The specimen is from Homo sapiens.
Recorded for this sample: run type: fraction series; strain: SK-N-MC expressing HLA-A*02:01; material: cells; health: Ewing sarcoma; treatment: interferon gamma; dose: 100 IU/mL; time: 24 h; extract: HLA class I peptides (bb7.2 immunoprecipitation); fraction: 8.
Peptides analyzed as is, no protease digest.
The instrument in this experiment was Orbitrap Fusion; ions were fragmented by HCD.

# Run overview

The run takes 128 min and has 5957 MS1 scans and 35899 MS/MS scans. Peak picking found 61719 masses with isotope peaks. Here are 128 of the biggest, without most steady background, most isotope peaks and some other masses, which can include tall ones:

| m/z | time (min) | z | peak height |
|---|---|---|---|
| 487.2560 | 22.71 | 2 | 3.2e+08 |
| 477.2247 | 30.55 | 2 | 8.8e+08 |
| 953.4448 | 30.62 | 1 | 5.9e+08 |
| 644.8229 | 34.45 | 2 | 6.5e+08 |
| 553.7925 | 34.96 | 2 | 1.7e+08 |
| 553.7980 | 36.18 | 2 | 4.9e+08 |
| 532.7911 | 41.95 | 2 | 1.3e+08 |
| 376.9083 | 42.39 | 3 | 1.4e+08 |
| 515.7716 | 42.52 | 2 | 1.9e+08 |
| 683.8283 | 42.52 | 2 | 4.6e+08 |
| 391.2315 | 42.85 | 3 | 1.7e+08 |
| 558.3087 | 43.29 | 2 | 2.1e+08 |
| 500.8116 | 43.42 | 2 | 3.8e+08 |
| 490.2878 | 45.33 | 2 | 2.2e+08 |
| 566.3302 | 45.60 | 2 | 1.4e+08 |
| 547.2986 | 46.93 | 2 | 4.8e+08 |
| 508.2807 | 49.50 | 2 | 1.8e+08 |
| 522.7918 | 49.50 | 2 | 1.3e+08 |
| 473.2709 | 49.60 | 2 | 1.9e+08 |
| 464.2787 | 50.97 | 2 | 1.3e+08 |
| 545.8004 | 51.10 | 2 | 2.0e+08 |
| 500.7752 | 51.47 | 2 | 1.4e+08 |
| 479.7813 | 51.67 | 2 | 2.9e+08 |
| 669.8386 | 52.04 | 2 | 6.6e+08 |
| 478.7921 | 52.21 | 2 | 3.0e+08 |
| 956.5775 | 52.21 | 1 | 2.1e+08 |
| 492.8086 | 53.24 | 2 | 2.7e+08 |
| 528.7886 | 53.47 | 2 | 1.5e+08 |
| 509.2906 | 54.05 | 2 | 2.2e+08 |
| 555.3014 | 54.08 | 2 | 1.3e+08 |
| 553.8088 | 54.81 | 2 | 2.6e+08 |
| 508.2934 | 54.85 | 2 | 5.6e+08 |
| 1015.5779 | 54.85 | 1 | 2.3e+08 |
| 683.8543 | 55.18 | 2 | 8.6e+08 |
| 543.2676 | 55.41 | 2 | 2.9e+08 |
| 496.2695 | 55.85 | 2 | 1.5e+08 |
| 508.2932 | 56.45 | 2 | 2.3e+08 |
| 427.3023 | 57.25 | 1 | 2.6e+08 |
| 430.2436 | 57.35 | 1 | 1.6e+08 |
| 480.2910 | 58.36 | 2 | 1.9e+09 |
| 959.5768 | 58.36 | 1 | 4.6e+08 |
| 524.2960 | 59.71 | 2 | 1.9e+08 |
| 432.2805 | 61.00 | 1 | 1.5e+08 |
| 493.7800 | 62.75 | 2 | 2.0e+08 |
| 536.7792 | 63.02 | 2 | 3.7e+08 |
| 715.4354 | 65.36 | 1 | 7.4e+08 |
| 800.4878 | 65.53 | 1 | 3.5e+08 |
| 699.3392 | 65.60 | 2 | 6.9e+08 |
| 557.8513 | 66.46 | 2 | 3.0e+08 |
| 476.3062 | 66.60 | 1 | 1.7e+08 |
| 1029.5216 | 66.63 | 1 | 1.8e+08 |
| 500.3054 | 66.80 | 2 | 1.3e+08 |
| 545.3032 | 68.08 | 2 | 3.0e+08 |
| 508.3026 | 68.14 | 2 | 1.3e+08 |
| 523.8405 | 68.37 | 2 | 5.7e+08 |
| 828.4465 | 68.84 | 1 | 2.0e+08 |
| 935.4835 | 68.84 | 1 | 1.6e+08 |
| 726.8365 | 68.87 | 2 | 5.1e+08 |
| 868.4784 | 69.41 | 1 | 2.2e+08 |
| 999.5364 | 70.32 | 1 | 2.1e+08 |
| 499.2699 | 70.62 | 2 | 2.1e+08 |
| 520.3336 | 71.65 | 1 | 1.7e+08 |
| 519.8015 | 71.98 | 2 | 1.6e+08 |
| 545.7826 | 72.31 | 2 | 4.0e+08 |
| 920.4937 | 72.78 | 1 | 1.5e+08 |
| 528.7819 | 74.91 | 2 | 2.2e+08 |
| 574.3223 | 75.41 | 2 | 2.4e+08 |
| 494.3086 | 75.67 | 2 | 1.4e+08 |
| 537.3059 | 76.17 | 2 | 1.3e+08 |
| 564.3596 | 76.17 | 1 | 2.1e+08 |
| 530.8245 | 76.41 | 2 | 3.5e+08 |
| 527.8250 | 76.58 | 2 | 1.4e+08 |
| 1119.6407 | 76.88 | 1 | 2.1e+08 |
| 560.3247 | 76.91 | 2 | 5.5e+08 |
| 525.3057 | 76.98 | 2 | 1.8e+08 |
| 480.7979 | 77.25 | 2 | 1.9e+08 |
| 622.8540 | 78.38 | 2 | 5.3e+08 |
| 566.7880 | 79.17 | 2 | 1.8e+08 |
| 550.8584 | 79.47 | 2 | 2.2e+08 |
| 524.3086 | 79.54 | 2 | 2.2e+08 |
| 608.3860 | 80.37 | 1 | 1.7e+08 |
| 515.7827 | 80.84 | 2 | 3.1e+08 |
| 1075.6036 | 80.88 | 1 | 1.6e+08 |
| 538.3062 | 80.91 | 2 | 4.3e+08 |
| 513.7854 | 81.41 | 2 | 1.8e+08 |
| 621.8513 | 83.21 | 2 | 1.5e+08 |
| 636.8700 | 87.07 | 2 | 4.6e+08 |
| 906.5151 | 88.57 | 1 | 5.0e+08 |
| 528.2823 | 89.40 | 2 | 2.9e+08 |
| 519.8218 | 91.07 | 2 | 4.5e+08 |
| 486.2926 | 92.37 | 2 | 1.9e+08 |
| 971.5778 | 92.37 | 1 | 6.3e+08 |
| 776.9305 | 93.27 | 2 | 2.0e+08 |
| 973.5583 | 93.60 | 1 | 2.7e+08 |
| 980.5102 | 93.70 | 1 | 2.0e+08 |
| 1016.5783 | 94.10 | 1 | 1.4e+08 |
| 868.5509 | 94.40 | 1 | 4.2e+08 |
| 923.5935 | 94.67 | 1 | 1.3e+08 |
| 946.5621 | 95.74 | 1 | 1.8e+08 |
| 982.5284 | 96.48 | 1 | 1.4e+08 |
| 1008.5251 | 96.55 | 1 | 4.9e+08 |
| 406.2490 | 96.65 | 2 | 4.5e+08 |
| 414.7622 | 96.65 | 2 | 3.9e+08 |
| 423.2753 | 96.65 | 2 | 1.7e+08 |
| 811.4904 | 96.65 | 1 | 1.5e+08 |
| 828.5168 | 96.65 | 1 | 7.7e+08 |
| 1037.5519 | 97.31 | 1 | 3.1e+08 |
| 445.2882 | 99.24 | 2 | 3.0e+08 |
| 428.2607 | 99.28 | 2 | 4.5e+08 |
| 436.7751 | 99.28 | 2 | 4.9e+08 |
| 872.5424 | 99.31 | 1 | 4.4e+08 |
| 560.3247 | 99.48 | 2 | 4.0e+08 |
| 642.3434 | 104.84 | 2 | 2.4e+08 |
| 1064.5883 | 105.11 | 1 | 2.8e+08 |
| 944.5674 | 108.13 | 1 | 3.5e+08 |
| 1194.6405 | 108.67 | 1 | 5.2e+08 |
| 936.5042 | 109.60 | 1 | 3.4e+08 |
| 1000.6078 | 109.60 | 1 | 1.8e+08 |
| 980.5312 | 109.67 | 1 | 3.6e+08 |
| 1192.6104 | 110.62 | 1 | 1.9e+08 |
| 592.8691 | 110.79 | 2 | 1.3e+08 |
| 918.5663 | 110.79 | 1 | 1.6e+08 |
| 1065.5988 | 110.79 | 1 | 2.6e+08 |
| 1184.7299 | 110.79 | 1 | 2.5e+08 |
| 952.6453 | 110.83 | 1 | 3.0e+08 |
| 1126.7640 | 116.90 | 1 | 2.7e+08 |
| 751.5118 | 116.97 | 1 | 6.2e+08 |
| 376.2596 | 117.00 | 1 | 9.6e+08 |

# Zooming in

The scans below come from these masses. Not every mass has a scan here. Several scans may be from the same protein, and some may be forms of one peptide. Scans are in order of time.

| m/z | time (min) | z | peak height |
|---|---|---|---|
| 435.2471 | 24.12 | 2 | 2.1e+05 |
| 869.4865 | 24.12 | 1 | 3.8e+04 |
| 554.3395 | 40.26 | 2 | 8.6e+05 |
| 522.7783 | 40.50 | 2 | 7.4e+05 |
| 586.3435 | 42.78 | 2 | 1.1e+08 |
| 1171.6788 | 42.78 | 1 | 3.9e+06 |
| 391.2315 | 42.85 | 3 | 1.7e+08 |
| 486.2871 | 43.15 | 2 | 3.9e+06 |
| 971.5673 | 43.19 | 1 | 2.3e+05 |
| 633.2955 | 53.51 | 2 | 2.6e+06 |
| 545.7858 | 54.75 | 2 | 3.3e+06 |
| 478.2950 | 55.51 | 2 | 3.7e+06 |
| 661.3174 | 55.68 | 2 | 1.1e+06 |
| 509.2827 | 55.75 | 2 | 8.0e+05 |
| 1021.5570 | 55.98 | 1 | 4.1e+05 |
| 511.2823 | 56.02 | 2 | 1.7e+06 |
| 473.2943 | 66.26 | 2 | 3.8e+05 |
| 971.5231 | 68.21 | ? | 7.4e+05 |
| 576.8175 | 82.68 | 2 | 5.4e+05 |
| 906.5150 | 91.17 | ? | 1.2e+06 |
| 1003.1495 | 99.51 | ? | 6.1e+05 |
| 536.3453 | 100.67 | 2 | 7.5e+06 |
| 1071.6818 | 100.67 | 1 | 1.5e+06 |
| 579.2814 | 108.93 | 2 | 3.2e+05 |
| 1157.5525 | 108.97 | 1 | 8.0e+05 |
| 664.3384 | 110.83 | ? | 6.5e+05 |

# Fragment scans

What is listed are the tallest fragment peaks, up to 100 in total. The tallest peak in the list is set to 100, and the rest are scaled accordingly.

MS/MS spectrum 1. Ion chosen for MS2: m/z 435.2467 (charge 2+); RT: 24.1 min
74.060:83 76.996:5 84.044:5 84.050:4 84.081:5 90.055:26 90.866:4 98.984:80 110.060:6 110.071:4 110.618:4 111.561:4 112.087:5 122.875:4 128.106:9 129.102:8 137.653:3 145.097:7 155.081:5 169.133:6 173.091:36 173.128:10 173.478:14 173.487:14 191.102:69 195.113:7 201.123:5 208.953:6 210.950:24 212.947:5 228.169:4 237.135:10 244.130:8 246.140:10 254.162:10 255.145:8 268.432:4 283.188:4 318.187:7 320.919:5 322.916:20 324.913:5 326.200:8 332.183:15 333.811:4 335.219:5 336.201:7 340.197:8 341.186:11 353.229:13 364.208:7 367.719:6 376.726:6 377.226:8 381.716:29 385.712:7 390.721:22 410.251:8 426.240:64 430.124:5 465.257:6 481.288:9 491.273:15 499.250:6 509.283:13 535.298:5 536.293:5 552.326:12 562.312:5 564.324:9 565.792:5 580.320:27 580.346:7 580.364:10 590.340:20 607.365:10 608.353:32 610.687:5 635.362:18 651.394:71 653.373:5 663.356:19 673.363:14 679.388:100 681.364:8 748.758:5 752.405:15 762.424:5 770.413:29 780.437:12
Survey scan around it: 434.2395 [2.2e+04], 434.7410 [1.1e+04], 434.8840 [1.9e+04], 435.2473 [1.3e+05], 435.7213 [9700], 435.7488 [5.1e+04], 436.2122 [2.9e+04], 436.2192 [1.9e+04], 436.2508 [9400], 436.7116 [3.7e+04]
Top candidate: VPRGPTATA
Probability correct: 98%
From: Heat shock protein beta-8 (HSPB8, Q9UJY1)
Fragment assignments: [(679.388, "b(7)+"), (74.060, "immonium T"), (651.394, "a(7)+"), (191.102, "y(2)+"), (426.240, "precursor-H2O++"), (173.091, "y(2)-H2O+"), (608.353, "b(6)+"), (770.413, "y(8)+"), (381.716, "b(8)-H2O++"), (580.320, "int. PRGPTA"), (90.055, "y(1)+"), (390.721, "b(8)++"), (590.340, "b(6)-H2O+"), (752.405, "y(8)-H2O+"), (673.363, "y(7)+"), (509.283, "int. PRGPT"), (353.229, "b(3)+"), (780.437, "b(8)+"), (254.162, "int. PR"), (244.130, "y(3)-H2O+"), (340.197, "b(7)++"), (410.251, "b(4)+"), (385.712, "y(8)++"), (336.201, "b(3)-NH3+"), (169.133, "a(2)+"), (499.250, "y(6)-H2O+"), (155.081, "int. GP"), (335.219, "b(3)-H2O+"), (762.424, "b(8)-H2O+"), (112.087, "immonium R-NH3")]

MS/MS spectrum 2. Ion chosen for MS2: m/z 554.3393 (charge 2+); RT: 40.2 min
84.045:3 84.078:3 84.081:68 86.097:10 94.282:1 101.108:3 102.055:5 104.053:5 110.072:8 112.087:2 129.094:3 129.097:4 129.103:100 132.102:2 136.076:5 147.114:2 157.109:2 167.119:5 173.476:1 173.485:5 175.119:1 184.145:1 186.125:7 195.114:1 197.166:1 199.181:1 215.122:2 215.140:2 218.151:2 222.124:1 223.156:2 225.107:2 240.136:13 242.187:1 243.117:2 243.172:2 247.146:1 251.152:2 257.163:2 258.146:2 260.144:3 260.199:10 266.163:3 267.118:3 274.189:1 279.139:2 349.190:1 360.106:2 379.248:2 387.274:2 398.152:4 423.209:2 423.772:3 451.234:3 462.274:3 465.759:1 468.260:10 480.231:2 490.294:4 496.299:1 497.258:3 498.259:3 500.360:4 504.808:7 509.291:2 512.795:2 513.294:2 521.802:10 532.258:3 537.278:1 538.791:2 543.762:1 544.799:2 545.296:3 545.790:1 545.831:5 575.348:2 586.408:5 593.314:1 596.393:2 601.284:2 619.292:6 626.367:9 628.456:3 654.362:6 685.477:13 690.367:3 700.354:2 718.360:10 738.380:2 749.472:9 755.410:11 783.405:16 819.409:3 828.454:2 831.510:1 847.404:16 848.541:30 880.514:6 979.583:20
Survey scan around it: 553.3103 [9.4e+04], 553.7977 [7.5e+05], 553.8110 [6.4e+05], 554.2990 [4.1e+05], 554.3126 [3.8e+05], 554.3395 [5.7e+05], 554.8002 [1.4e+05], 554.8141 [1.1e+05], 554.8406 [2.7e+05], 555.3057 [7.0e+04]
Top candidate: KMYGKIIRV
Probability correct: 99%
From: Polypyrimidine tract-binding protein 2 (PTBP2, Q9UKA9)
Fragment assignments: [(84.081, "immonium K-NH3"), (848.541, "y(7)+"), (979.583, "y(8)+"), (685.477, "y(6)+"), (86.097, "immonium L/I"), (136.076, "immonium Y"), (545.831, "precursor-NH3++"), (104.053, "immonium M"), (490.294, "y(8)++"), (500.360, "y(4)+"), (101.108, "a(1)+"), (462.274, "int. YGKI"), (628.456, "y(5)+"), (260.144, "b(2)+"), (112.087, "immonium R-NH3"), (423.209, "b(3)+"), (257.163, "y(2)-NH3+"), (387.274, "y(3)+"), (480.231, "b(4)+"), (243.117, "b(2)-NH3+"), (274.189, "y(2)+"), (349.190, "int. YGK"), (831.510, "y(7)-NH3+")]
Probably co-isolated: RM[Oxidation]LDSVEKL, 2+, precursor 553.80. Ions: y(1)+ 132.102, y(2)+ 260.199, b(4)+ 532.258, y(5)+ 575.348, b(5)+ 619.292, y(6)+ 690.367, b(6)+ 718.360, b(7)+ 847.404

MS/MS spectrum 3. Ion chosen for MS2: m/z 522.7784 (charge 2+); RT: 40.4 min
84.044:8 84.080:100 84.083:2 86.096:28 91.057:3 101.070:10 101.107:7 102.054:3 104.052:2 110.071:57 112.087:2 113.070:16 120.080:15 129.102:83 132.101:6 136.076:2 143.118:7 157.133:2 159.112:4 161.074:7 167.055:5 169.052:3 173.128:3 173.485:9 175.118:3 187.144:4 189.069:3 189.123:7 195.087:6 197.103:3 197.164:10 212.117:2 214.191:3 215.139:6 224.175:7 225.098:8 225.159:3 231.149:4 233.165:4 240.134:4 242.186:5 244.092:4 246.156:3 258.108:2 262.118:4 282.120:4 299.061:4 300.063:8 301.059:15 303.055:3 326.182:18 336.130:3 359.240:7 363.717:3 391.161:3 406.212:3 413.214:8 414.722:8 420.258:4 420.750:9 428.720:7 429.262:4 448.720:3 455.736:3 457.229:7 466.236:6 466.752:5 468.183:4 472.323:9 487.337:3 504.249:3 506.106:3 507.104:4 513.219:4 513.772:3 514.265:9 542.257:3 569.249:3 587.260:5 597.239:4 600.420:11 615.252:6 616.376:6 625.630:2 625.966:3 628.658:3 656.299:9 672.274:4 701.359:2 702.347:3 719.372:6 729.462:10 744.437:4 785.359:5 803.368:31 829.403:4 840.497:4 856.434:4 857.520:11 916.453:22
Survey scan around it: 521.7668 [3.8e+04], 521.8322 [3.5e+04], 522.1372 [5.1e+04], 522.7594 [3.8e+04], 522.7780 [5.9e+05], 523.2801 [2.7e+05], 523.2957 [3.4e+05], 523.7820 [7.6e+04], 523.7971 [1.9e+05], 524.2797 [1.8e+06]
Top candidate: KLFNESHGI
Probability correct: 99%
From: Nuclear pore complex protein Nup85 (NUP85, Q9BW27)
Fragment assignments: [(84.080, "immonium K-NH3"), (110.071, "immonium H"), (803.368, "y(7)+"), (86.096, "immonium L/I"), (916.453, "y(8)+"), (326.182, "y(3)+"), (120.080, "immonium F"), (514.265, "precursor-NH3++"), (656.299, "y(6)+"), (84.044, "immonium E-H2O"), (413.214, "y(4)+"), (189.123, "y(2)+"), (101.107, "a(1)+"), (428.720, "b(7)++"), (457.229, "b(8)++"), (224.175, "b(2)-H2O+"), (719.372, "b(6)+"), (132.101, "y(1)+"), (785.359, "y(7)-H2O+"), (242.186, "b(2)+"), (468.183, "int. NESH"), (856.434, "b(7)+"), (282.120, "int. SHG"), (513.772, "precursor-H2O++"), (702.347, "b(6)-NH3+"), (214.191, "a(2)+"), (391.161, "int. FNE"), (542.257, "y(5)+"), (448.720, "b(8)-NH3++"), (225.159, "b(2)-NH3+"), (102.054, "immonium E"), (701.359, "b(6)-H2O+")]
Probably co-isolated: GMQEKLARL, 2+, precursor 523.30. Ions: b(2)+ 189.069, y(3)+ 359.240, y(4)+ 472.323, y(5)+ 600.420, y(6)+ 729.462, y(7)+ 857.520

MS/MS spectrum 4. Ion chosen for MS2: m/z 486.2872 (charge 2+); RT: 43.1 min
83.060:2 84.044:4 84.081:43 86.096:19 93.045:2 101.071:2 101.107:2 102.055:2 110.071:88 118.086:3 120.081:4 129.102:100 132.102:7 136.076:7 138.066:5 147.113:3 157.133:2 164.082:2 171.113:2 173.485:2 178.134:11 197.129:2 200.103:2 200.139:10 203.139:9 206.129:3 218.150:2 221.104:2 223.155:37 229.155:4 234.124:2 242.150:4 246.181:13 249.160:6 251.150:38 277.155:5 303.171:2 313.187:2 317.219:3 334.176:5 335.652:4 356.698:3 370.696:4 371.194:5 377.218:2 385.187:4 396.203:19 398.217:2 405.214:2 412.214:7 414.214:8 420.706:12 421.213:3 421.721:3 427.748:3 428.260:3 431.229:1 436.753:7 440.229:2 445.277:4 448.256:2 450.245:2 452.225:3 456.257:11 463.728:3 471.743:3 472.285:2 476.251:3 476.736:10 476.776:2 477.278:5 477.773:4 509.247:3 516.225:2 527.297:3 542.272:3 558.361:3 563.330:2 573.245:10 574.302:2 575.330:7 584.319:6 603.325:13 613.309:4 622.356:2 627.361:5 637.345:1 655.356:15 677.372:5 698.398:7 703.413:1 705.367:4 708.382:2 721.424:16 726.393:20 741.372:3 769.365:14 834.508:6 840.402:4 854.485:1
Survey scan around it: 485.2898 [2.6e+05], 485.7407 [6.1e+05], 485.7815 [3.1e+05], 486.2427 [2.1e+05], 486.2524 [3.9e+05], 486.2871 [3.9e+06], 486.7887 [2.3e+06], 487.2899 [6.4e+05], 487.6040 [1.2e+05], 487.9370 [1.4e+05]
Top candidate: HLYLGAAKV
Probability correct: 99%
From: Acetyl-CoA carboxylase 1 (ACACA, Q13085) (or a close relative)
Fragment assignments: [(110.071, "immonium H"), (84.081, "immonium K-NH3"), (251.150, "b(2)+"), (223.155, "a(2)+"), (726.393, "b(7)+"), (86.096, "immonium L/I"), (396.203, "b(3)-H2O+"), (721.424, "y(7)+"), (655.356, "b(6)+"), (246.181, "y(2)+"), (200.139, "int. AK"), (414.214, "b(3)+"), (698.398, "a(7)+"), (136.076, "immonium Y"), (249.160, "int. LY-CO"), (834.508, "y(8)+"), (584.319, "b(5)+"), (477.278, "precursor-H2O++"), (627.361, "a(6)+"), (334.176, "int. YLG"), (277.155, "int. LY"), (477.773, "precursor-NH3++"), (242.150, "int. LGA"), (229.155, "y(2)-NH3+"), (445.277, "y(5)+"), (527.297, "b(4)+"), (317.219, "y(3)+"), (558.361, "y(6)+"), (118.086, "y(1)+"), (427.748, "b(8)++"), (405.214, "int. YLGA"), (708.382, "b(7)-H2O+"), (171.113, "int. LG"), (313.187, "int. LGAA"), (200.103, "int. GAA"), (101.107, "immonium K"), (854.485, "b(8)+"), (637.345, "b(6)-H2O+")]
Probably co-isolated: RM[Oxidation]PDGPVAL, 2+, precursor 486.25. Ions: y(1)+ 132.102, y(2)+ 203.139, b(4)+ 516.225, b(5)+ 573.245, b(7)+ 769.365, b(8)+ 840.402

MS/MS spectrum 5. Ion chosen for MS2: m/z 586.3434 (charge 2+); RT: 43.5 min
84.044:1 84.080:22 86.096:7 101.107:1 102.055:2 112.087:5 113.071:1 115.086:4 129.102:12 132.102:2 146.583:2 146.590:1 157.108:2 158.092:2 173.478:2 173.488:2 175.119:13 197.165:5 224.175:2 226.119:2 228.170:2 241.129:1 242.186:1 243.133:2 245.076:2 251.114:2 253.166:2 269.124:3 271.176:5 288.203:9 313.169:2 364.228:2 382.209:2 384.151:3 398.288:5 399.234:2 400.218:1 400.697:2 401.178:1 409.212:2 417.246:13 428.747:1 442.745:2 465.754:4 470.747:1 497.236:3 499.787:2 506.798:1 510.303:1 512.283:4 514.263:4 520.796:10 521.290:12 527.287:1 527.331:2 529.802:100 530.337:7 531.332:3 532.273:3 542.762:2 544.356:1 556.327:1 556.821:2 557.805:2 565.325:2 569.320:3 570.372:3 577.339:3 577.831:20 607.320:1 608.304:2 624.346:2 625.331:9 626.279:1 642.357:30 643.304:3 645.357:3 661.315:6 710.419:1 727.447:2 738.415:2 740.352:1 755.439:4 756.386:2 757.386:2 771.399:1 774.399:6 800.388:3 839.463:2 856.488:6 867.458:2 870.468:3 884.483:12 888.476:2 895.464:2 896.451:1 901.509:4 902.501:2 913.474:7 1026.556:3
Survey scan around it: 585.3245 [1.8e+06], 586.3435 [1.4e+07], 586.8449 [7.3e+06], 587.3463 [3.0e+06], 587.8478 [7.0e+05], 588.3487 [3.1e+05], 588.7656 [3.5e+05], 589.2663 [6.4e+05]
Top candidate: KLREDLERL
Probability correct: 99%
From: Small ribosomal subunit protein uS13 (RPS18, P62269)
Fragment assignments: [(642.357, "b(5)+"), (84.080, "immonium K-NH3"), (577.831, "precursor-NH3++"), (417.246, "y(3)+"), (884.483, "b(7)+"), (520.796, "b(8)++"), (288.203, "y(2)+"), (625.331, "b(5)-NH3+"), (913.474, "y(7)-NH3+"), (86.096, "immonium L/I"), (774.399, "y(6)+"), (856.488, "a(7)+"), (271.176, "y(2)-NH3+"), (112.087, "immonium R-NH3"), (398.288, "b(3)+"), (514.263, "int. LRED"), (755.439, "b(6)+"), (465.754, "y(7)++"), (512.283, "b(8)-NH3++"), (577.339, "precursor-H2O++"), (1026.556, "y(8)-NH3+"), (645.357, "y(5)+"), (527.331, "b(4)+"), (727.447, "a(6)+"), (313.169, "b(5)-NH3++"), (224.175, "b(2)-H2O+"), (102.055, "immonium E"), (756.386, "y(6)-H2O+"), (738.415, "b(6)-NH3+"), (867.458, "b(7)-NH3+"), (132.102, "y(1)+"), (399.234, "y(3)-H2O+"), (442.745, "b(7)++"), (624.346, "b(5)-H2O+"), (101.107, "a(1)+"), (84.044, "immonium E-H2O"), (400.218, "y(3)-NH3+"), (242.186, "b(2)+"), (510.303, "b(4)-NH3+"), (401.178, "int. RED")]

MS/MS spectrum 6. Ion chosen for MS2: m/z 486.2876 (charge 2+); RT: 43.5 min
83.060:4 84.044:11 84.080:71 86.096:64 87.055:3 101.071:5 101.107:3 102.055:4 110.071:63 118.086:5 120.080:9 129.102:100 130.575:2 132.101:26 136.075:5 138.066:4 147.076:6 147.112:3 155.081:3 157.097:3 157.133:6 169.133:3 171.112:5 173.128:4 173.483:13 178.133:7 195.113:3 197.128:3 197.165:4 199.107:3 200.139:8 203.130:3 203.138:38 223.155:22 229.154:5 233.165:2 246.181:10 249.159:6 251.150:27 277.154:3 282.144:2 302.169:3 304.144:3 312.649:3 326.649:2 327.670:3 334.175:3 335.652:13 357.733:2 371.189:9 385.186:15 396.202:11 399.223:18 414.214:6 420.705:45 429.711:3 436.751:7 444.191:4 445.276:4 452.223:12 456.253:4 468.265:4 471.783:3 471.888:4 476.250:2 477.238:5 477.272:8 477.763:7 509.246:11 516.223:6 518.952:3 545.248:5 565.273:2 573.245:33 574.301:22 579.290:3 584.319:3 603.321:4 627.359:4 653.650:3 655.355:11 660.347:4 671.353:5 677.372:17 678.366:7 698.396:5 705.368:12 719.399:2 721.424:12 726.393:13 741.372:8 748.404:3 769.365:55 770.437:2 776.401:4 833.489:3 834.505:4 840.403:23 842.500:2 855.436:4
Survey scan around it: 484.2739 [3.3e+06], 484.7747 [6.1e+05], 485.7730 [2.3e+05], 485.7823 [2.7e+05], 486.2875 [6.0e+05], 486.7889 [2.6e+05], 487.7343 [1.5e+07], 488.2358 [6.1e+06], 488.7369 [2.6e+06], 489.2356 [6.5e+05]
Same precursor as scan 4 and at about the same time. The peaks in common include that scan's b(5)+, b(6)+, b(7)+, y(1)+, y(2)+, y(5)+, y(7)+ and y(8)+.
Top candidate: HLYLGAAKV
Probability correct: 99%
From: Acetyl-CoA carboxylase 1 (ACACA, Q13085) (or a close relative)
Fragment assignments: [(84.080, "immonium K-NH3"), (86.096, "immonium L/I"), (110.071, "immonium H"), (251.150, "b(2)+"), (223.155, "a(2)+"), (726.393, "b(7)+"), (721.424, "y(7)+"), (655.355, "b(6)+"), (396.202, "b(3)-H2O+"), (246.181, "y(2)+"), (414.214, "b(3)+"), (118.086, "y(1)+"), (698.396, "a(7)+"), (136.075, "immonium Y"), (229.154, "y(2)-NH3+"), (834.505, "y(8)+"), (627.359, "a(6)+"), (445.276, "y(5)+"), (334.175, "int. YLG"), (584.319, "b(5)+"), (101.107, "immonium K")]
Probably co-isolated: RM[Oxidation]PDGPVAL, 2+, precursor 486.25. Ions: y(1)+ 132.101, y(2)+ 203.138, b(2)+ 304.144, b(4)+ 516.223, b(5)+ 573.245, b(7)+ 769.365, b(8)+ 840.403

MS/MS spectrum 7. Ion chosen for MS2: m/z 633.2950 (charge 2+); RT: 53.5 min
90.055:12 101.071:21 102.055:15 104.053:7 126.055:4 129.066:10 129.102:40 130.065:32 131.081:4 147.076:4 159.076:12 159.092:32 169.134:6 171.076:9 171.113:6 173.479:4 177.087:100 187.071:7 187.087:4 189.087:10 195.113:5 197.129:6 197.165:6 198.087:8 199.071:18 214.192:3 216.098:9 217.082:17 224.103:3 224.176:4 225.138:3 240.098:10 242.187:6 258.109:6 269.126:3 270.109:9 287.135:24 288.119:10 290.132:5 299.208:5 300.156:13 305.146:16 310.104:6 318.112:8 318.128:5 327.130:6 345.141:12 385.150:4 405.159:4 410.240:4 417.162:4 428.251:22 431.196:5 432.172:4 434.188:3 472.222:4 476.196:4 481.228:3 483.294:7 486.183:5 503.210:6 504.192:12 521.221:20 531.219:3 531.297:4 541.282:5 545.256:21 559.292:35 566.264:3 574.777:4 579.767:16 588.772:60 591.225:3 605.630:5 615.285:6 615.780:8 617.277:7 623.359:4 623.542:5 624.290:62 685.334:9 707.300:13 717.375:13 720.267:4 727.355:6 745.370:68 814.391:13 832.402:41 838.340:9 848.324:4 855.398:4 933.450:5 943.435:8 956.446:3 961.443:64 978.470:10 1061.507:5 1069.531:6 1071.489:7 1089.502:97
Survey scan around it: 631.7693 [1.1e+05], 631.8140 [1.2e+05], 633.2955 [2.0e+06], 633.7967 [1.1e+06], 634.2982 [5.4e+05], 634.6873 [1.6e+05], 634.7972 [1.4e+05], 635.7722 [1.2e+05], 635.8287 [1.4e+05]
Top candidate: KLGEMWSEQSA
Probability correct: 99%
From: High mobility group protein B2 (HMGB2, P26583)
Fragment assignments: [(177.087, "y(2)+"), (1089.502, "b(9)+"), (745.370, "b(6)+"), (961.443, "b(8)+"), (624.290, "precursor-H2O++"), (588.772, "b(10)++"), (832.402, "b(7)+"), (559.292, "b(5)+"), (159.092, "immonium W"), (287.135, "y(3)-H2O+"), (428.251, "b(4)+"), (545.256, "b(9)++"), (101.071, "immonium Q"), (521.221, "y(5)+"), (199.071, "int. SE-H2O"), (217.082, "int. SE"), (579.767, "b(10)-H2O++"), (305.146, "y(3)+"), (102.055, "immonium E"), (717.375, "a(6)+"), (814.391, "b(7)-H2O+"), (707.300, "y(6)+"), (300.156, "int. LGE"), (90.055, "y(1)+"), (345.141, "int. SEQ"), (504.192, "y(5)-NH3+"), (159.076, "y(2)-H2O+"), (288.119, "y(3)-NH3+"), (240.098, "int. EQ-H2O"), (189.087, "int. SE-CO"), (216.098, "int. QS"), (838.340, "y(7)+"), (198.087, "int. QS-H2O"), (943.435, "b(8)-H2O+"), (318.112, "int. GEM"), (104.053, "immonium M"), (187.071, "int. GE"), (1071.489, "b(9)-H2O+"), (242.187, "b(2)+"), (327.130, "int. SEQ-H2O"), (503.210, "y(5)-H2O+"), (258.109, "int. EQ"), (171.113, "int. LG"), (727.355, "b(6)-H2O+"), (933.450, "a(8)+"), (318.128, "int. MW"), (1061.507, "a(9)+"), (299.208, "b(3)+"), (290.132, "int. MW-CO"), (541.282, "b(5)-H2O+"), (431.196, "int. LGEM"), (531.297, "a(5)+"), (405.159, "int. MWS"), (410.240, "b(4)-H2O+"), (417.162, "y(4)-NH3+"), (472.222, "b(8)-H2O++"), (224.176, "b(2)-H2O+"), (432.172, "int. SEQS"), (481.228, "b(8)++"), (531.219, "int. WSEQ"), (434.188, "y(4)+"), (214.192, "a(2)+")]

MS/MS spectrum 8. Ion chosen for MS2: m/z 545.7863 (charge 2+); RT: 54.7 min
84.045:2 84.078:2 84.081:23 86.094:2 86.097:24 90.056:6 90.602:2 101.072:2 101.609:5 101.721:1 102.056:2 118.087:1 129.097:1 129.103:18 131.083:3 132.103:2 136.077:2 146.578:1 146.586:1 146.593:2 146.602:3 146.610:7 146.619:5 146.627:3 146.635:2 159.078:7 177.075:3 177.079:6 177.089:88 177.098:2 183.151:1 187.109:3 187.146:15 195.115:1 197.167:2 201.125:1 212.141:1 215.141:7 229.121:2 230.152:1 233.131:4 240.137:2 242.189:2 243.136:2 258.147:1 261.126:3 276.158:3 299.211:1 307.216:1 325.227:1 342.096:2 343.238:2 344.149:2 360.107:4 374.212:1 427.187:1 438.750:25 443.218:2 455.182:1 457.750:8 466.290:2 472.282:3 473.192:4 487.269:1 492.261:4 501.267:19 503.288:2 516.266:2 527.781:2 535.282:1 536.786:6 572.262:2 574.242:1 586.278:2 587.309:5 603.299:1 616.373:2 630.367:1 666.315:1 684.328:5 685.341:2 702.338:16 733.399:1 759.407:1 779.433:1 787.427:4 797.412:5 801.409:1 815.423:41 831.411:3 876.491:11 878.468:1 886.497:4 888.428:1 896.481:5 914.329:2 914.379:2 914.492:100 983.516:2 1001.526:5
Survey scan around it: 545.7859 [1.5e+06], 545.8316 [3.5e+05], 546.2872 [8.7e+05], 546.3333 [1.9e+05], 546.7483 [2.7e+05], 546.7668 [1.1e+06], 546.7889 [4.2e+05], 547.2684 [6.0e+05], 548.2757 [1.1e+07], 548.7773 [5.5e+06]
Top candidate: KTIEDDLVSA
Probability correct: 99%
From: Pseudouridylate synthase 1 homolog (PUS1, Q9Y606)
Fragment assignments: [(914.492, "b(8)+"), (177.089, "y(2)+"), (815.423, "b(7)+"), (86.097, "immonium L/I"), (84.081, "immonium K-NH3"), (501.267, "b(9)++"), (702.338, "b(6)+"), (457.750, "b(8)++"), (159.078, "y(2)-H2O+"), (536.786, "precursor-H2O++"), (90.056, "y(1)+"), (1001.526, "b(9)+"), (587.309, "b(5)+"), (797.412, "b(7)-H2O+"), (896.481, "b(8)-H2O+"), (684.328, "b(6)-H2O+"), (787.427, "a(7)+"), (492.261, "b(9)-H2O++"), (886.497, "a(8)+"), (473.192, "int. IEDD"), (360.107, "int. EDD"), (276.158, "y(3)+"), (187.109, "int. VS"), (472.282, "b(4)+"), (342.096, "int. EDD-H2O"), (84.045, "immonium E-H2O"), (343.238, "b(3)+"), (229.121, "int. DL"), (344.149, "int. DDL"), (102.056, "immonium E"), (243.136, "int. IE"), (983.516, "b(9)-H2O+"), (443.218, "int. DDLV"), (325.227, "b(3)-H2O+"), (230.152, "b(2)+"), (212.141, "b(2)-H2O+"), (258.147, "y(3)-H2O+"), (201.125, "int. DL-CO")]
Probably co-isolated: TLPYIKQEV, 2+, precursor 545.81. Ions: y(1)+ 118.087, b(2)+ 215.141, y(4)+ 503.288, y(5)+ 616.373, y(6)+ 779.433, y(7)+ 876.491

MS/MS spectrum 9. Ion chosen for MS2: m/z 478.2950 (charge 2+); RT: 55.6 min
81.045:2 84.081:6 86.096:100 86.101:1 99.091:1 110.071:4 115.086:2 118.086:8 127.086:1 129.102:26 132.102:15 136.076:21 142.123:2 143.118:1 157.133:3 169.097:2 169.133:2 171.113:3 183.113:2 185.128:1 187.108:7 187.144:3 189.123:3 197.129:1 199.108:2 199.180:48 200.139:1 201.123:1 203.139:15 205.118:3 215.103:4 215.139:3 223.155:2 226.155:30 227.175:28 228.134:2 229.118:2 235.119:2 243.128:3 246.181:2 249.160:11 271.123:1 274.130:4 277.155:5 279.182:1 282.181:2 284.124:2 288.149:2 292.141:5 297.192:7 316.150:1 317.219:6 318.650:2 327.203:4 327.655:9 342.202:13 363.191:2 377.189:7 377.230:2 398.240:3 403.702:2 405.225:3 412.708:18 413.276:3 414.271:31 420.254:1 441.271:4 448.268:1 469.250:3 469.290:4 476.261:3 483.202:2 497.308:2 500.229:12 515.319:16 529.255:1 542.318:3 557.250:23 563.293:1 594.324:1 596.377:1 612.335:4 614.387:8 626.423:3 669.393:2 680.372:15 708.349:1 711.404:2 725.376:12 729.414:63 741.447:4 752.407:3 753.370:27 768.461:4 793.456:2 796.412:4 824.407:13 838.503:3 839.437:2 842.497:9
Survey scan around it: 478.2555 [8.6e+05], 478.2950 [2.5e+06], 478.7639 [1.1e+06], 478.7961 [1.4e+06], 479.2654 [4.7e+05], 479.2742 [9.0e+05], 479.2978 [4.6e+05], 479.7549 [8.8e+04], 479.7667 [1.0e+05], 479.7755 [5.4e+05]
Top candidate: LLDVTPKAV
Probability correct: 99%
From: Tight junction protein 2 (TJP2, Q9UDY2)
Fragment assignments: [(86.096, "immonium L/I"), (729.414, "y(7)+"), (199.180, "a(2)+"), (414.271, "y(4)+"), (226.155, "int. PK"), (227.175, "b(2)+"), (515.319, "y(5)+"), (342.202, "b(3)+"), (249.160, "y(5)-H2O++"), (842.497, "y(8)+"), (614.387, "y(6)+"), (118.086, "y(1)+"), (297.192, "int. PKA"), (187.108, "int. DV-CO"), (317.219, "y(3)+"), (84.081, "immonium K-NH3"), (215.103, "int. DV"), (441.271, "b(4)+"), (469.290, "precursor-H2O++"), (327.203, "int. TPK"), (189.123, "y(2)+"), (413.276, "a(4)+"), (542.318, "b(5)+"), (398.240, "int. TPKA"), (838.503, "b(8)+"), (171.113, "y(2)-H2O+"), (711.404, "y(7)-H2O+"), (229.118, "int. LD"), (497.308, "y(5)-H2O+"), (199.108, "int. TP"), (183.113, "int. VT-H2O"), (596.377, "y(6)-H2O+"), (316.150, "int. DVT"), (201.123, "int. VT"), (200.139, "int. KA")]
Probably co-isolated: YLGPHIASV, 2+, precursor 478.76. Ions: y(2)+ 205.118, b(2)+ 277.155, y(7)+ 680.372, b(7)+ 752.407, y(8)+ 793.456, b(8)+ 839.437

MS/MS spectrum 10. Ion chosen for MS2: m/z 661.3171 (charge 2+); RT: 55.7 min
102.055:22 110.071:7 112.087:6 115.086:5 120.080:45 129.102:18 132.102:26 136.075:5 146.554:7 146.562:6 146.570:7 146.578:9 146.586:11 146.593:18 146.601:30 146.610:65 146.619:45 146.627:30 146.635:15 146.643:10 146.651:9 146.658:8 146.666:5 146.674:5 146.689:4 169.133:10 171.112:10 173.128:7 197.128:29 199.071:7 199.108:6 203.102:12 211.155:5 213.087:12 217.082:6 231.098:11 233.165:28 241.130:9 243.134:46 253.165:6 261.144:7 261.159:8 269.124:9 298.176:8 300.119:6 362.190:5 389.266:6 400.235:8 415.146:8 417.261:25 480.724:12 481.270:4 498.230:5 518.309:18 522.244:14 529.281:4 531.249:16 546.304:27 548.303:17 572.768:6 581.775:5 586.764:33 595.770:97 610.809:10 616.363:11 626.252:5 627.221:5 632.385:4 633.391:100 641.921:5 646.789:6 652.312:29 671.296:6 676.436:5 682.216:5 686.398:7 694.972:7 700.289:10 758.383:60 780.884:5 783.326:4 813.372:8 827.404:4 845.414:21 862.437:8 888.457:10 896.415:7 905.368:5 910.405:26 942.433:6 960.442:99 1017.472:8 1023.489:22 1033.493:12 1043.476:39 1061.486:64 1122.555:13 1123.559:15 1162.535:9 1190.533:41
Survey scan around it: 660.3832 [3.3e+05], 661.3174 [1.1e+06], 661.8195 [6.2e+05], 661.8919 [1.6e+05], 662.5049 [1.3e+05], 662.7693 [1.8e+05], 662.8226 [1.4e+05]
Top candidate: FLREPDSDTEL
Probability correct: 99%
From: Histone-lysine N-methyltransferase SETD1B (SETD1B, Q9UPS6)
Fragment assignments: [(960.442, "b(8)+"), (595.770, "b(10)++"), (1061.486, "b(9)+"), (758.383, "b(6)+"), (243.134, "y(2)-H2O+"), (120.080, "immonium F"), (1190.533, "b(10)+"), (1043.476, "b(9)-H2O+"), (586.764, "b(10)-H2O++"), (652.312, "precursor-H2O++"), (233.165, "a(2)+"), (546.304, "b(4)+"), (132.102, "y(1)+"), (417.261, "b(3)+"), (102.055, "immonium E"), (845.414, "b(7)+"), (518.309, "a(4)+"), (531.249, "b(9)++"), (522.244, "b(9)-H2O++"), (213.087, "int. PD"), (1033.493, "a(9)+"), (480.724, "b(8)++"), (203.102, "int. TE-CO"), (231.098, "int. TE"), (1162.535, "a(10)+"), (400.235, "b(3)-NH3+"), (261.159, "b(2)+"), (415.146, "int. PDSD"), (261.144, "y(2)+"), (199.071, "int. DT-H2O"), (217.082, "int. DT"), (112.087, "immonium R-NH3"), (389.266, "a(3)+"), (300.119, "int. PDS"), (942.433, "b(8)-H2O+"), (498.230, "int. REPD"), (905.368, "y(8)+"), (362.190, "y(3)+"), (827.404, "b(7)-H2O+"), (529.281, "b(4)-NH3+")]

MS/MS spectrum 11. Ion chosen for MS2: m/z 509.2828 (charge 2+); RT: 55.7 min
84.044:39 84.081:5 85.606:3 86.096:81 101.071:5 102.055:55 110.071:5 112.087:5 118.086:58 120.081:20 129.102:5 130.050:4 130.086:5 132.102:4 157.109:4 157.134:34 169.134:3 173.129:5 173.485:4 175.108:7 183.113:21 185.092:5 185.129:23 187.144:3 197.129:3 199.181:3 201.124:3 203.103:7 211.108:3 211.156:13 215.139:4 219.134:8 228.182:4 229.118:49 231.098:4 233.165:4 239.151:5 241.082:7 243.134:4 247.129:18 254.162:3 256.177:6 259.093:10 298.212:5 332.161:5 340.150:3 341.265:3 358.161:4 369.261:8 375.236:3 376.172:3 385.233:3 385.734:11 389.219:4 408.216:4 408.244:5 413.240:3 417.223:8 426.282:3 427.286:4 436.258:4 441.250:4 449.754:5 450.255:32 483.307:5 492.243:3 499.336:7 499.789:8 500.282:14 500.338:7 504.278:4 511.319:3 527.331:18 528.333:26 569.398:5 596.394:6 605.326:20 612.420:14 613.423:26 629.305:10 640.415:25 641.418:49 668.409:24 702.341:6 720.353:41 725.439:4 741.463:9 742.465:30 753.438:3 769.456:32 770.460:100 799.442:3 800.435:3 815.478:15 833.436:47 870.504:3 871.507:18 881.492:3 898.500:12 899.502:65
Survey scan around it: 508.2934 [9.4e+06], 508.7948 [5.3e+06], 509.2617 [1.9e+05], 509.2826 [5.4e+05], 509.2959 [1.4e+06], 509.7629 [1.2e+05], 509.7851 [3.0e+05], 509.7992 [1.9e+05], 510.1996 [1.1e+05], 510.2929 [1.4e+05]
Top candidate: ALLDTERSL
Probability correct: 99%
From: Autophagy-related protein 2 homolog A (ATG2A, Q2TAZ0)
Fragment assignments: [(86.096, "immonium L/I"), (102.055, "immonium E"), (833.436, "y(7)+"), (720.353, "y(6)+"), (84.044, "immonium E-H2O"), (157.134, "a(2)+"), (185.129, "b(2)+"), (605.326, "y(5)+"), (500.282, "precursor-H2O++"), (219.134, "y(2)+"), (417.223, "y(7)++"), (702.341, "y(6)-H2O+"), (112.087, "immonium R-NH3"), (298.212, "b(3)+"), (504.278, "y(4)+"), (408.216, "y(7)-H2O++"), (132.102, "y(1)+"), (413.240, "b(4)+"), (201.124, "y(2)-H2O+"), (375.236, "y(3)+")]
Probably co-isolated: RVIGTLEEV, 2+, precursor 508.29. Ions: y(1)+ 118.086, y(2)+ 247.129, b(2)+ 256.177, b(3)+ 369.261, y(3)+ 376.172, b(4)+ 426.282, b(5)+ 527.331, b(6)+ 640.415, b(7)+ 769.456, b(8)+ 898.500

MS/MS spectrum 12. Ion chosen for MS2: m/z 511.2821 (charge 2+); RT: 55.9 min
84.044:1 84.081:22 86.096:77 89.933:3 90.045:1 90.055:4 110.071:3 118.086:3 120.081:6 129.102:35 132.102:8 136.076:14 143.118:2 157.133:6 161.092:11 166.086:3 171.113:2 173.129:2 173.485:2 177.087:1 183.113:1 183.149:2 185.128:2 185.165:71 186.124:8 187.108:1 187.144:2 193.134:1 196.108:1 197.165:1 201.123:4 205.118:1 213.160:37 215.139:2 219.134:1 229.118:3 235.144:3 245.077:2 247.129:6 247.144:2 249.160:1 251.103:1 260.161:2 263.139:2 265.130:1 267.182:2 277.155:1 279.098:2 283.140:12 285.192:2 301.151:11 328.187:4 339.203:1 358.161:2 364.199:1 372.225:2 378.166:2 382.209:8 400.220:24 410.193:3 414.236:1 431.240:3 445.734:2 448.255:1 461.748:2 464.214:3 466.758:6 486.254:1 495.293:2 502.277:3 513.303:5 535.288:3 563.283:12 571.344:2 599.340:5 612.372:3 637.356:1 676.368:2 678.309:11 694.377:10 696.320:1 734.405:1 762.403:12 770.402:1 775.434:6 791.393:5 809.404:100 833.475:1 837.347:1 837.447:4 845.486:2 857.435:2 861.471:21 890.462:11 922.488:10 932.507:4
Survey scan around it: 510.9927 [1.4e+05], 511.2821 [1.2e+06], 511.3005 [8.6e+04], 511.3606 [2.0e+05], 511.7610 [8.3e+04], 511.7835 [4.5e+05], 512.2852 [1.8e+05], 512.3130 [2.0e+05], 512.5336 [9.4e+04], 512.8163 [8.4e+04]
Top candidate: VIDGKVYDI
Probability correct: 99%
From: E3 ubiquitin-protein ligase HERC2 (HERC2, O95714)
Fragment assignments: [(809.404, "y(7)+"), (86.096, "immonium L/I"), (185.165, "a(2)+"), (213.160, "b(2)+"), (400.220, "int. DGKV"), (84.081, "immonium K-NH3"), (136.076, "immonium Y"), (890.462, "b(8)+"), (301.151, "int. DGK"), (694.377, "y(6)+"), (922.488, "y(8)+"), (186.124, "int. GK"), (132.102, "y(1)+"), (775.434, "b(7)+"), (247.129, "y(2)+"), (513.303, "b(5)+"), (791.393, "y(7)-H2O+"), (328.187, "b(3)+"), (229.118, "y(2)-H2O+"), (502.277, "precursor-H2O++"), (612.372, "b(6)+"), (235.144, "int. VY-CO"), (410.193, "y(3)+"), (285.192, "int. GKV"), (445.734, "b(8)++"), (495.293, "b(5)-H2O+"), (461.748, "y(8)++"), (263.139, "int. VY"), (279.098, "int. YD"), (378.166, "int. VYD"), (676.368, "y(6)-H2O+"), (414.236, "int. IDGK"), (251.103, "int. YD-CO"), (637.356, "y(5)+"), (448.255, "int. GKVY")]

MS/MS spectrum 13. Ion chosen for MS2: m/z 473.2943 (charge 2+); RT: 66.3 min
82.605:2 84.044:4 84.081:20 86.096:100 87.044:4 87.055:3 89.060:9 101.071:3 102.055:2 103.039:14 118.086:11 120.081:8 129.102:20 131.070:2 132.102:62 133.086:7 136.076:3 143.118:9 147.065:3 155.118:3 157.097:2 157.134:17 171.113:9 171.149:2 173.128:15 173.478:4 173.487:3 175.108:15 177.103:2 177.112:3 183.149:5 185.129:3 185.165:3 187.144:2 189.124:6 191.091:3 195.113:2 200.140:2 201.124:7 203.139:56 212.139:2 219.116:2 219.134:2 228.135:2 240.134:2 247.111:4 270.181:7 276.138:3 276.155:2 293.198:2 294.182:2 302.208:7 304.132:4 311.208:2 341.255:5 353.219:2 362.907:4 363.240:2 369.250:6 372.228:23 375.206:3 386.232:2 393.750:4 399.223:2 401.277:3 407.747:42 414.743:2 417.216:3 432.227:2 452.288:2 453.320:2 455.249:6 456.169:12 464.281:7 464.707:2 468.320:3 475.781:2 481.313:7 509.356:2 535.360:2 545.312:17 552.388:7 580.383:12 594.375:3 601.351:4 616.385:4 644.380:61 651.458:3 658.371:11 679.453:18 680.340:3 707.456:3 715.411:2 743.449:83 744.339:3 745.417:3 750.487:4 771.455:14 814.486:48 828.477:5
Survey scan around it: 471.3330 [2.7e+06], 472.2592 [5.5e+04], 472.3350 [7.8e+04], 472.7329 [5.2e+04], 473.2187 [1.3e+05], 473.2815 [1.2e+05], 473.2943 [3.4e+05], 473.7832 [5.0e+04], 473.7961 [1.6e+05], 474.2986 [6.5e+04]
Top candidate: KM[Oxidation]VGLVVAI
Probability correct: 99%
From: Pseudouridylate synthase 1 homolog (PUS1, Q9Y606)
Fragment assignments: [(86.096, "immonium L/I"), (743.449, "b(7)+"), (132.102, "y(1)+"), (644.380, "b(6)+"), (203.139, "y(2)+"), (814.486, "b(8)+"), (407.747, "b(8)++"), (372.228, "b(7)++"), (84.081, "immonium K-NH3"), (129.102, "int. VG-CO"), (679.453, "b(7)-CH4SO+"), (545.312, "b(5)+"), (580.383, "b(6)-CH4SO+"), (171.113, "int. GL"), (143.118, "int. GL-CO"), (270.181, "int. VGL"), (302.208, "y(3)+"), (481.313, "b(5)-CH4SO+"), (369.250, "int. VGLV"), (304.132, "int. M[Oxidation]VG"), (750.487, "b(8)-CH4SO+"), (616.385, "a(6)+"), (247.111, "int. M[Oxidation]V"), (375.206, "b(3)+"), (185.129, "y(2)-H2O+"), (417.216, "int. M[Oxidation]VGL"), (401.277, "y(4)+"), (276.138, "b(2)+"), (219.116, "int. M[Oxidation]V-CO"), (432.227, "b(4)+"), (157.097, "int. VG"), (212.139, "b(2)-CH4SO+"), (311.208, "b(3)-CH4SO+")]

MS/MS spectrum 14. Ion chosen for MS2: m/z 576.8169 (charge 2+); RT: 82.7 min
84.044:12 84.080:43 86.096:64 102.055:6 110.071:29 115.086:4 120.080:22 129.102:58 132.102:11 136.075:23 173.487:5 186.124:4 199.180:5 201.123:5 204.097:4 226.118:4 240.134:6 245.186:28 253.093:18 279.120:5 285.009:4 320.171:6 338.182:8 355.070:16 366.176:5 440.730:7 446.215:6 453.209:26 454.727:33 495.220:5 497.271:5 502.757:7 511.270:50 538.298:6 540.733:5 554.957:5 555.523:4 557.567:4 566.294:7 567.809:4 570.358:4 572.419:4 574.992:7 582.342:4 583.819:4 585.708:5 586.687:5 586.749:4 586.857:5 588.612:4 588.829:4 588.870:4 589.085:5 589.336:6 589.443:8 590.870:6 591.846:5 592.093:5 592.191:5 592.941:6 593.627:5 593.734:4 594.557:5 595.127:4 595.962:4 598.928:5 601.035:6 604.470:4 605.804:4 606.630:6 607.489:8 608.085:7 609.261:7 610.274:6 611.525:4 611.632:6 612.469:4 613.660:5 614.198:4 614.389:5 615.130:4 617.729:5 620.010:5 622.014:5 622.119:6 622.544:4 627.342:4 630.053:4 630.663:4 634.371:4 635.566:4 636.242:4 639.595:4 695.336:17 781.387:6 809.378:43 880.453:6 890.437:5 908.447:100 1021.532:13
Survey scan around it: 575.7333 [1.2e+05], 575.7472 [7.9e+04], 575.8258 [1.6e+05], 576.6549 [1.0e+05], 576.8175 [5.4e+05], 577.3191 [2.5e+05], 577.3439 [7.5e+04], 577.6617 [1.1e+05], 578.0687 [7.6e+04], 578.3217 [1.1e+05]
Top candidate: SIHDIENVLL
Probability correct: 98%
From: Calcitonin gene-related peptide type 1 receptor (CALCRL, Q16602)
Fragment assignments: [(908.447, "b(8)+"), (86.096, "immonium L/I"), (511.270, "b(9)++"), (809.378, "b(7)+"), (454.727, "b(8)++"), (110.071, "immonium H"), (245.186, "y(2)+"), (453.209, "b(4)+"), (253.093, "int. HD"), (695.336, "b(6)+"), (1021.532, "b(9)+"), (84.044, "immonium E-H2O"), (132.102, "y(1)+"), (338.182, "b(3)+"), (566.294, "b(5)+"), (502.757, "b(9)-NH3++"), (320.171, "b(3)-H2O+"), (880.453, "a(8)+"), (102.055, "immonium E"), (446.215, "b(8)-NH3++"), (781.387, "a(7)+"), (538.298, "a(5)+"), (890.437, "b(8)-H2O+"), (201.123, "b(2)+"), (366.176, "int. IHD"), (495.220, "int. HDIE"), (567.809, "precursor-H2O++")]

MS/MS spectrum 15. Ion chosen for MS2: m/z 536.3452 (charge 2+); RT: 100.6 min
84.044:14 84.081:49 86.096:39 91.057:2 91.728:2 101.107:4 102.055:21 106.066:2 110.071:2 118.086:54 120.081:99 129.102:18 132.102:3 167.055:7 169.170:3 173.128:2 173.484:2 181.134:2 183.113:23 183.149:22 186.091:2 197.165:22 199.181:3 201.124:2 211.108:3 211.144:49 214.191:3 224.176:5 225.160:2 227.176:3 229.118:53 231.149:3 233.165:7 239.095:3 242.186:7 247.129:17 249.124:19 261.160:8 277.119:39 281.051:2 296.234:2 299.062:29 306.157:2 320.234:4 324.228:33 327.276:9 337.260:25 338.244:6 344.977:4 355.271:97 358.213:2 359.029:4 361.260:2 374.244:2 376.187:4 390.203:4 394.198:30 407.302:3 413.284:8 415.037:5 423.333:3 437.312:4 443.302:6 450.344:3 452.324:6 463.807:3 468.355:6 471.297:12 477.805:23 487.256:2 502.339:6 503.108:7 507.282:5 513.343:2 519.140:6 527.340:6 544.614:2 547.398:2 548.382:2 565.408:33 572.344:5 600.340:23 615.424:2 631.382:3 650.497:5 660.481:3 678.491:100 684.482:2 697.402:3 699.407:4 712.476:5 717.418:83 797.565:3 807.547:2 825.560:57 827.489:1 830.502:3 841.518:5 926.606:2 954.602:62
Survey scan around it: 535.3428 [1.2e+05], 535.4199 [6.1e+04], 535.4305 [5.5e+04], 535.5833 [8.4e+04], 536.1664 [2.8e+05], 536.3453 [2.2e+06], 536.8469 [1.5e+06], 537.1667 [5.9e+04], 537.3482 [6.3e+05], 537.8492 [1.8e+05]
Top candidate: KLIPLIFEV
Probability correct: 99%
From: Serine/threonine-protein kinase ULK4 (ULK4, Q96C45)
Fragment assignments: [(678.491, "b(6)+"), (120.081, "immonium F"), (355.271, "b(3)+"), (717.418, "y(6)+"), (954.602, "b(8)+"), (825.560, "b(7)+"), (118.086, "y(1)+"), (229.118, "y(2)-H2O+"), (211.144, "int. IP"), (84.081, "immonium K-NH3"), (86.096, "immonium L/I"), (277.119, "int. FE"), (565.408, "b(5)+"), (324.228, "int. LIP"), (394.198, "y(3)+"), (337.260, "b(3)-H2O+"), (600.340, "int. PLIFE"), (477.805, "b(8)++"), (183.149, "int. IP-CO"), (102.055, "immonium E"), (249.124, "int. FE-CO"), (247.129, "y(2)+"), (84.044, "immonium E-H2O"), (471.297, "int. PLIF"), (327.276, "a(3)+"), (413.284, "b(7)++"), (261.160, "int. IF"), (242.186, "b(2)+"), (233.165, "int. IF-CO"), (452.324, "b(4)+"), (527.340, "precursor-H2O++"), (338.244, "b(3)-NH3+"), (224.176, "b(2)-H2O+"), (650.497, "a(6)+"), (507.282, "y(4)+"), (376.187, "y(3)-H2O+"), (101.107, "a(1)+"), (390.203, "int. IFE"), (437.312, "int. LIPL"), (699.407, "y(6)-H2O+"), (227.176, "int. LI"), (214.191, "a(2)+"), (199.181, "int. LI-CO"), (660.481, "b(6)-H2O+"), (797.565, "a(7)+"), (830.502, "y(7)+"), (547.398, "b(5)-H2O+"), (225.160, "b(2)-NH3+"), (807.547, "b(7)-H2O+"), (548.382, "b(5)-NH3+"), (926.606, "a(8)+"), (374.244, "int. LIF")]

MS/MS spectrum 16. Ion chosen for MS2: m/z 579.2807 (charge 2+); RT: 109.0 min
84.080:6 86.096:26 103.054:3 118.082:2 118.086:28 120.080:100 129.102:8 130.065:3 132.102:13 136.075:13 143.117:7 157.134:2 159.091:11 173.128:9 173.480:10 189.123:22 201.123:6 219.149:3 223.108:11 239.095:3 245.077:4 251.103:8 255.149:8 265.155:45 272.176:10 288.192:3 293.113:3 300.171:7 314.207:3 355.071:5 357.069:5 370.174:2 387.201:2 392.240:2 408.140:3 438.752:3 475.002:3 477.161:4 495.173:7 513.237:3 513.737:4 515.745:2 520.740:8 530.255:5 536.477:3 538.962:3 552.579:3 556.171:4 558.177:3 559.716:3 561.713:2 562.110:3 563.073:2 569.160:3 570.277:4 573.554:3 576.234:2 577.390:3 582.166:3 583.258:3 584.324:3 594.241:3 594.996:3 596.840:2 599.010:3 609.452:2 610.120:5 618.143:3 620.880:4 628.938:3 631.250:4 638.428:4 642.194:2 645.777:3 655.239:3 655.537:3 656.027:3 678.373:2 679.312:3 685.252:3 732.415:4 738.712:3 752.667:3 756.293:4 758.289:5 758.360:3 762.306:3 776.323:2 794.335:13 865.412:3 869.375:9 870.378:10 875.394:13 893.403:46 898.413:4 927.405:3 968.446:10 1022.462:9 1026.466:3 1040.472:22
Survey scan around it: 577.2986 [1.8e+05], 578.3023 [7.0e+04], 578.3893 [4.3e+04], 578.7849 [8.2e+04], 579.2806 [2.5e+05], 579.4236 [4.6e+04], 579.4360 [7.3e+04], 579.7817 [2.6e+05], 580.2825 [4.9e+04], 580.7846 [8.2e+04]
Top candidate: WLSYEDVFV
Probability correct: 98%
From: Fatty acid CoA ligase Acsl3 (ACSL3, O95573)
Fragment assignments: [(120.080, "immonium F"), (893.403, "b(7)+"), (265.155, "y(2)+"), (118.086, "y(1)+"), (86.096, "immonium L/I"), (1040.472, "b(8)+"), (794.335, "b(6)+"), (136.075, "immonium Y"), (875.394, "b(7)-H2O+"), (159.091, "immonium W"), (223.108, "int. SY-CO"), (272.176, "a(2)+"), (173.128, "int. LS-CO"), (1022.462, "b(8)-H2O+"), (251.103, "int. SY"), (300.171, "b(2)+"), (495.173, "int. SYED"), (201.123, "int. LS"), (245.077, "int. ED"), (570.277, "precursor-H2O++"), (293.113, "int. YE"), (408.140, "int. YED"), (865.412, "a(7)+"), (679.312, "b(5)+"), (387.201, "b(3)+"), (776.323, "b(6)-H2O+")]

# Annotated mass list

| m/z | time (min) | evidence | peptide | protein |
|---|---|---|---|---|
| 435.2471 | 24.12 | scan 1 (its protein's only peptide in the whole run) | VPRGPTATA | HSPB8 (rests on one peptide) |
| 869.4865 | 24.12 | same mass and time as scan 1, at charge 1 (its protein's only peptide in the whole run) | VPRGPTATA | HSPB8 (rests on one peptide) |
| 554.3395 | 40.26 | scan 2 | KMYGKIIRV | PTBP2 |
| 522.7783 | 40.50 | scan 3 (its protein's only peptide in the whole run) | KLFNESHGI | NUP85 (rests on one peptide) |
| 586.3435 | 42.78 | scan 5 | KLREDLERL | RPS18 |
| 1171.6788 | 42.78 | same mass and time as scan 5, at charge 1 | KLREDLERL | RPS18 |
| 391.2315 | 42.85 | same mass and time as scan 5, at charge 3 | KLREDLERL | RPS18 |
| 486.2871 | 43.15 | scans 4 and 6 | HLYLGAAKV | ACACA (or a close relative) |
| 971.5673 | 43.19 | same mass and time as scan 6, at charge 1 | HLYLGAAKV | ACACA (or a close relative) |
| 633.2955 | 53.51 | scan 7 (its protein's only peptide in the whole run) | KLGEMWSEQSA | HMGB2 (rests on one peptide) |
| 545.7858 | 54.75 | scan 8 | KTIEDDLVSA | PUS1 |
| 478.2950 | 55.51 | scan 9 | LLDVTPKAV | TJP2 |
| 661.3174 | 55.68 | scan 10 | FLREPDSDTEL | SETD1B |
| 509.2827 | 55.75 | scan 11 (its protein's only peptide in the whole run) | ALLDTERSL | ATG2A (rests on one peptide) |
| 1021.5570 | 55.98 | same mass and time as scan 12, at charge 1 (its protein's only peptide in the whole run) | VIDGKVYDI | HERC2 (rests on one peptide) |
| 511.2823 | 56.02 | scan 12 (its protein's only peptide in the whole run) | VIDGKVYDI | HERC2 (rests on one peptide) |
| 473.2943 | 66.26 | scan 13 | KM[Oxidation]VGLVVAI | PUS1 |
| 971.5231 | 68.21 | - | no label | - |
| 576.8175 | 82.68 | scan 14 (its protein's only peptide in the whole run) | SIHDIENVLL | CALCRL (rests on one peptide) |
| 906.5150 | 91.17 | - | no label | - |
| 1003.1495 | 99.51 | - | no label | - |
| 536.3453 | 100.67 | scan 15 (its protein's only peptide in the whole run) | KLIPLIFEV | ULK4 (rests on one peptide) |
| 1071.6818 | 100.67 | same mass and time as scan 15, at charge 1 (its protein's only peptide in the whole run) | KLIPLIFEV | ULK4 (rests on one peptide) |
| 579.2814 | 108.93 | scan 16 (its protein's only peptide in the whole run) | WLSYEDVFV | ACSL3 (rests on one peptide) |
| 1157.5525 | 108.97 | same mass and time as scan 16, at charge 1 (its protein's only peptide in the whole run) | WLSYEDVFV | ACSL3 (rests on one peptide) |
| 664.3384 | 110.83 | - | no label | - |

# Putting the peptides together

- Scans 8 and 13: 2 peptides of Pseudouridylate synthase 1 homolog (PUS1, Q9Y606). These scans cover residues 110-119 and 296-304 of its 427 residues.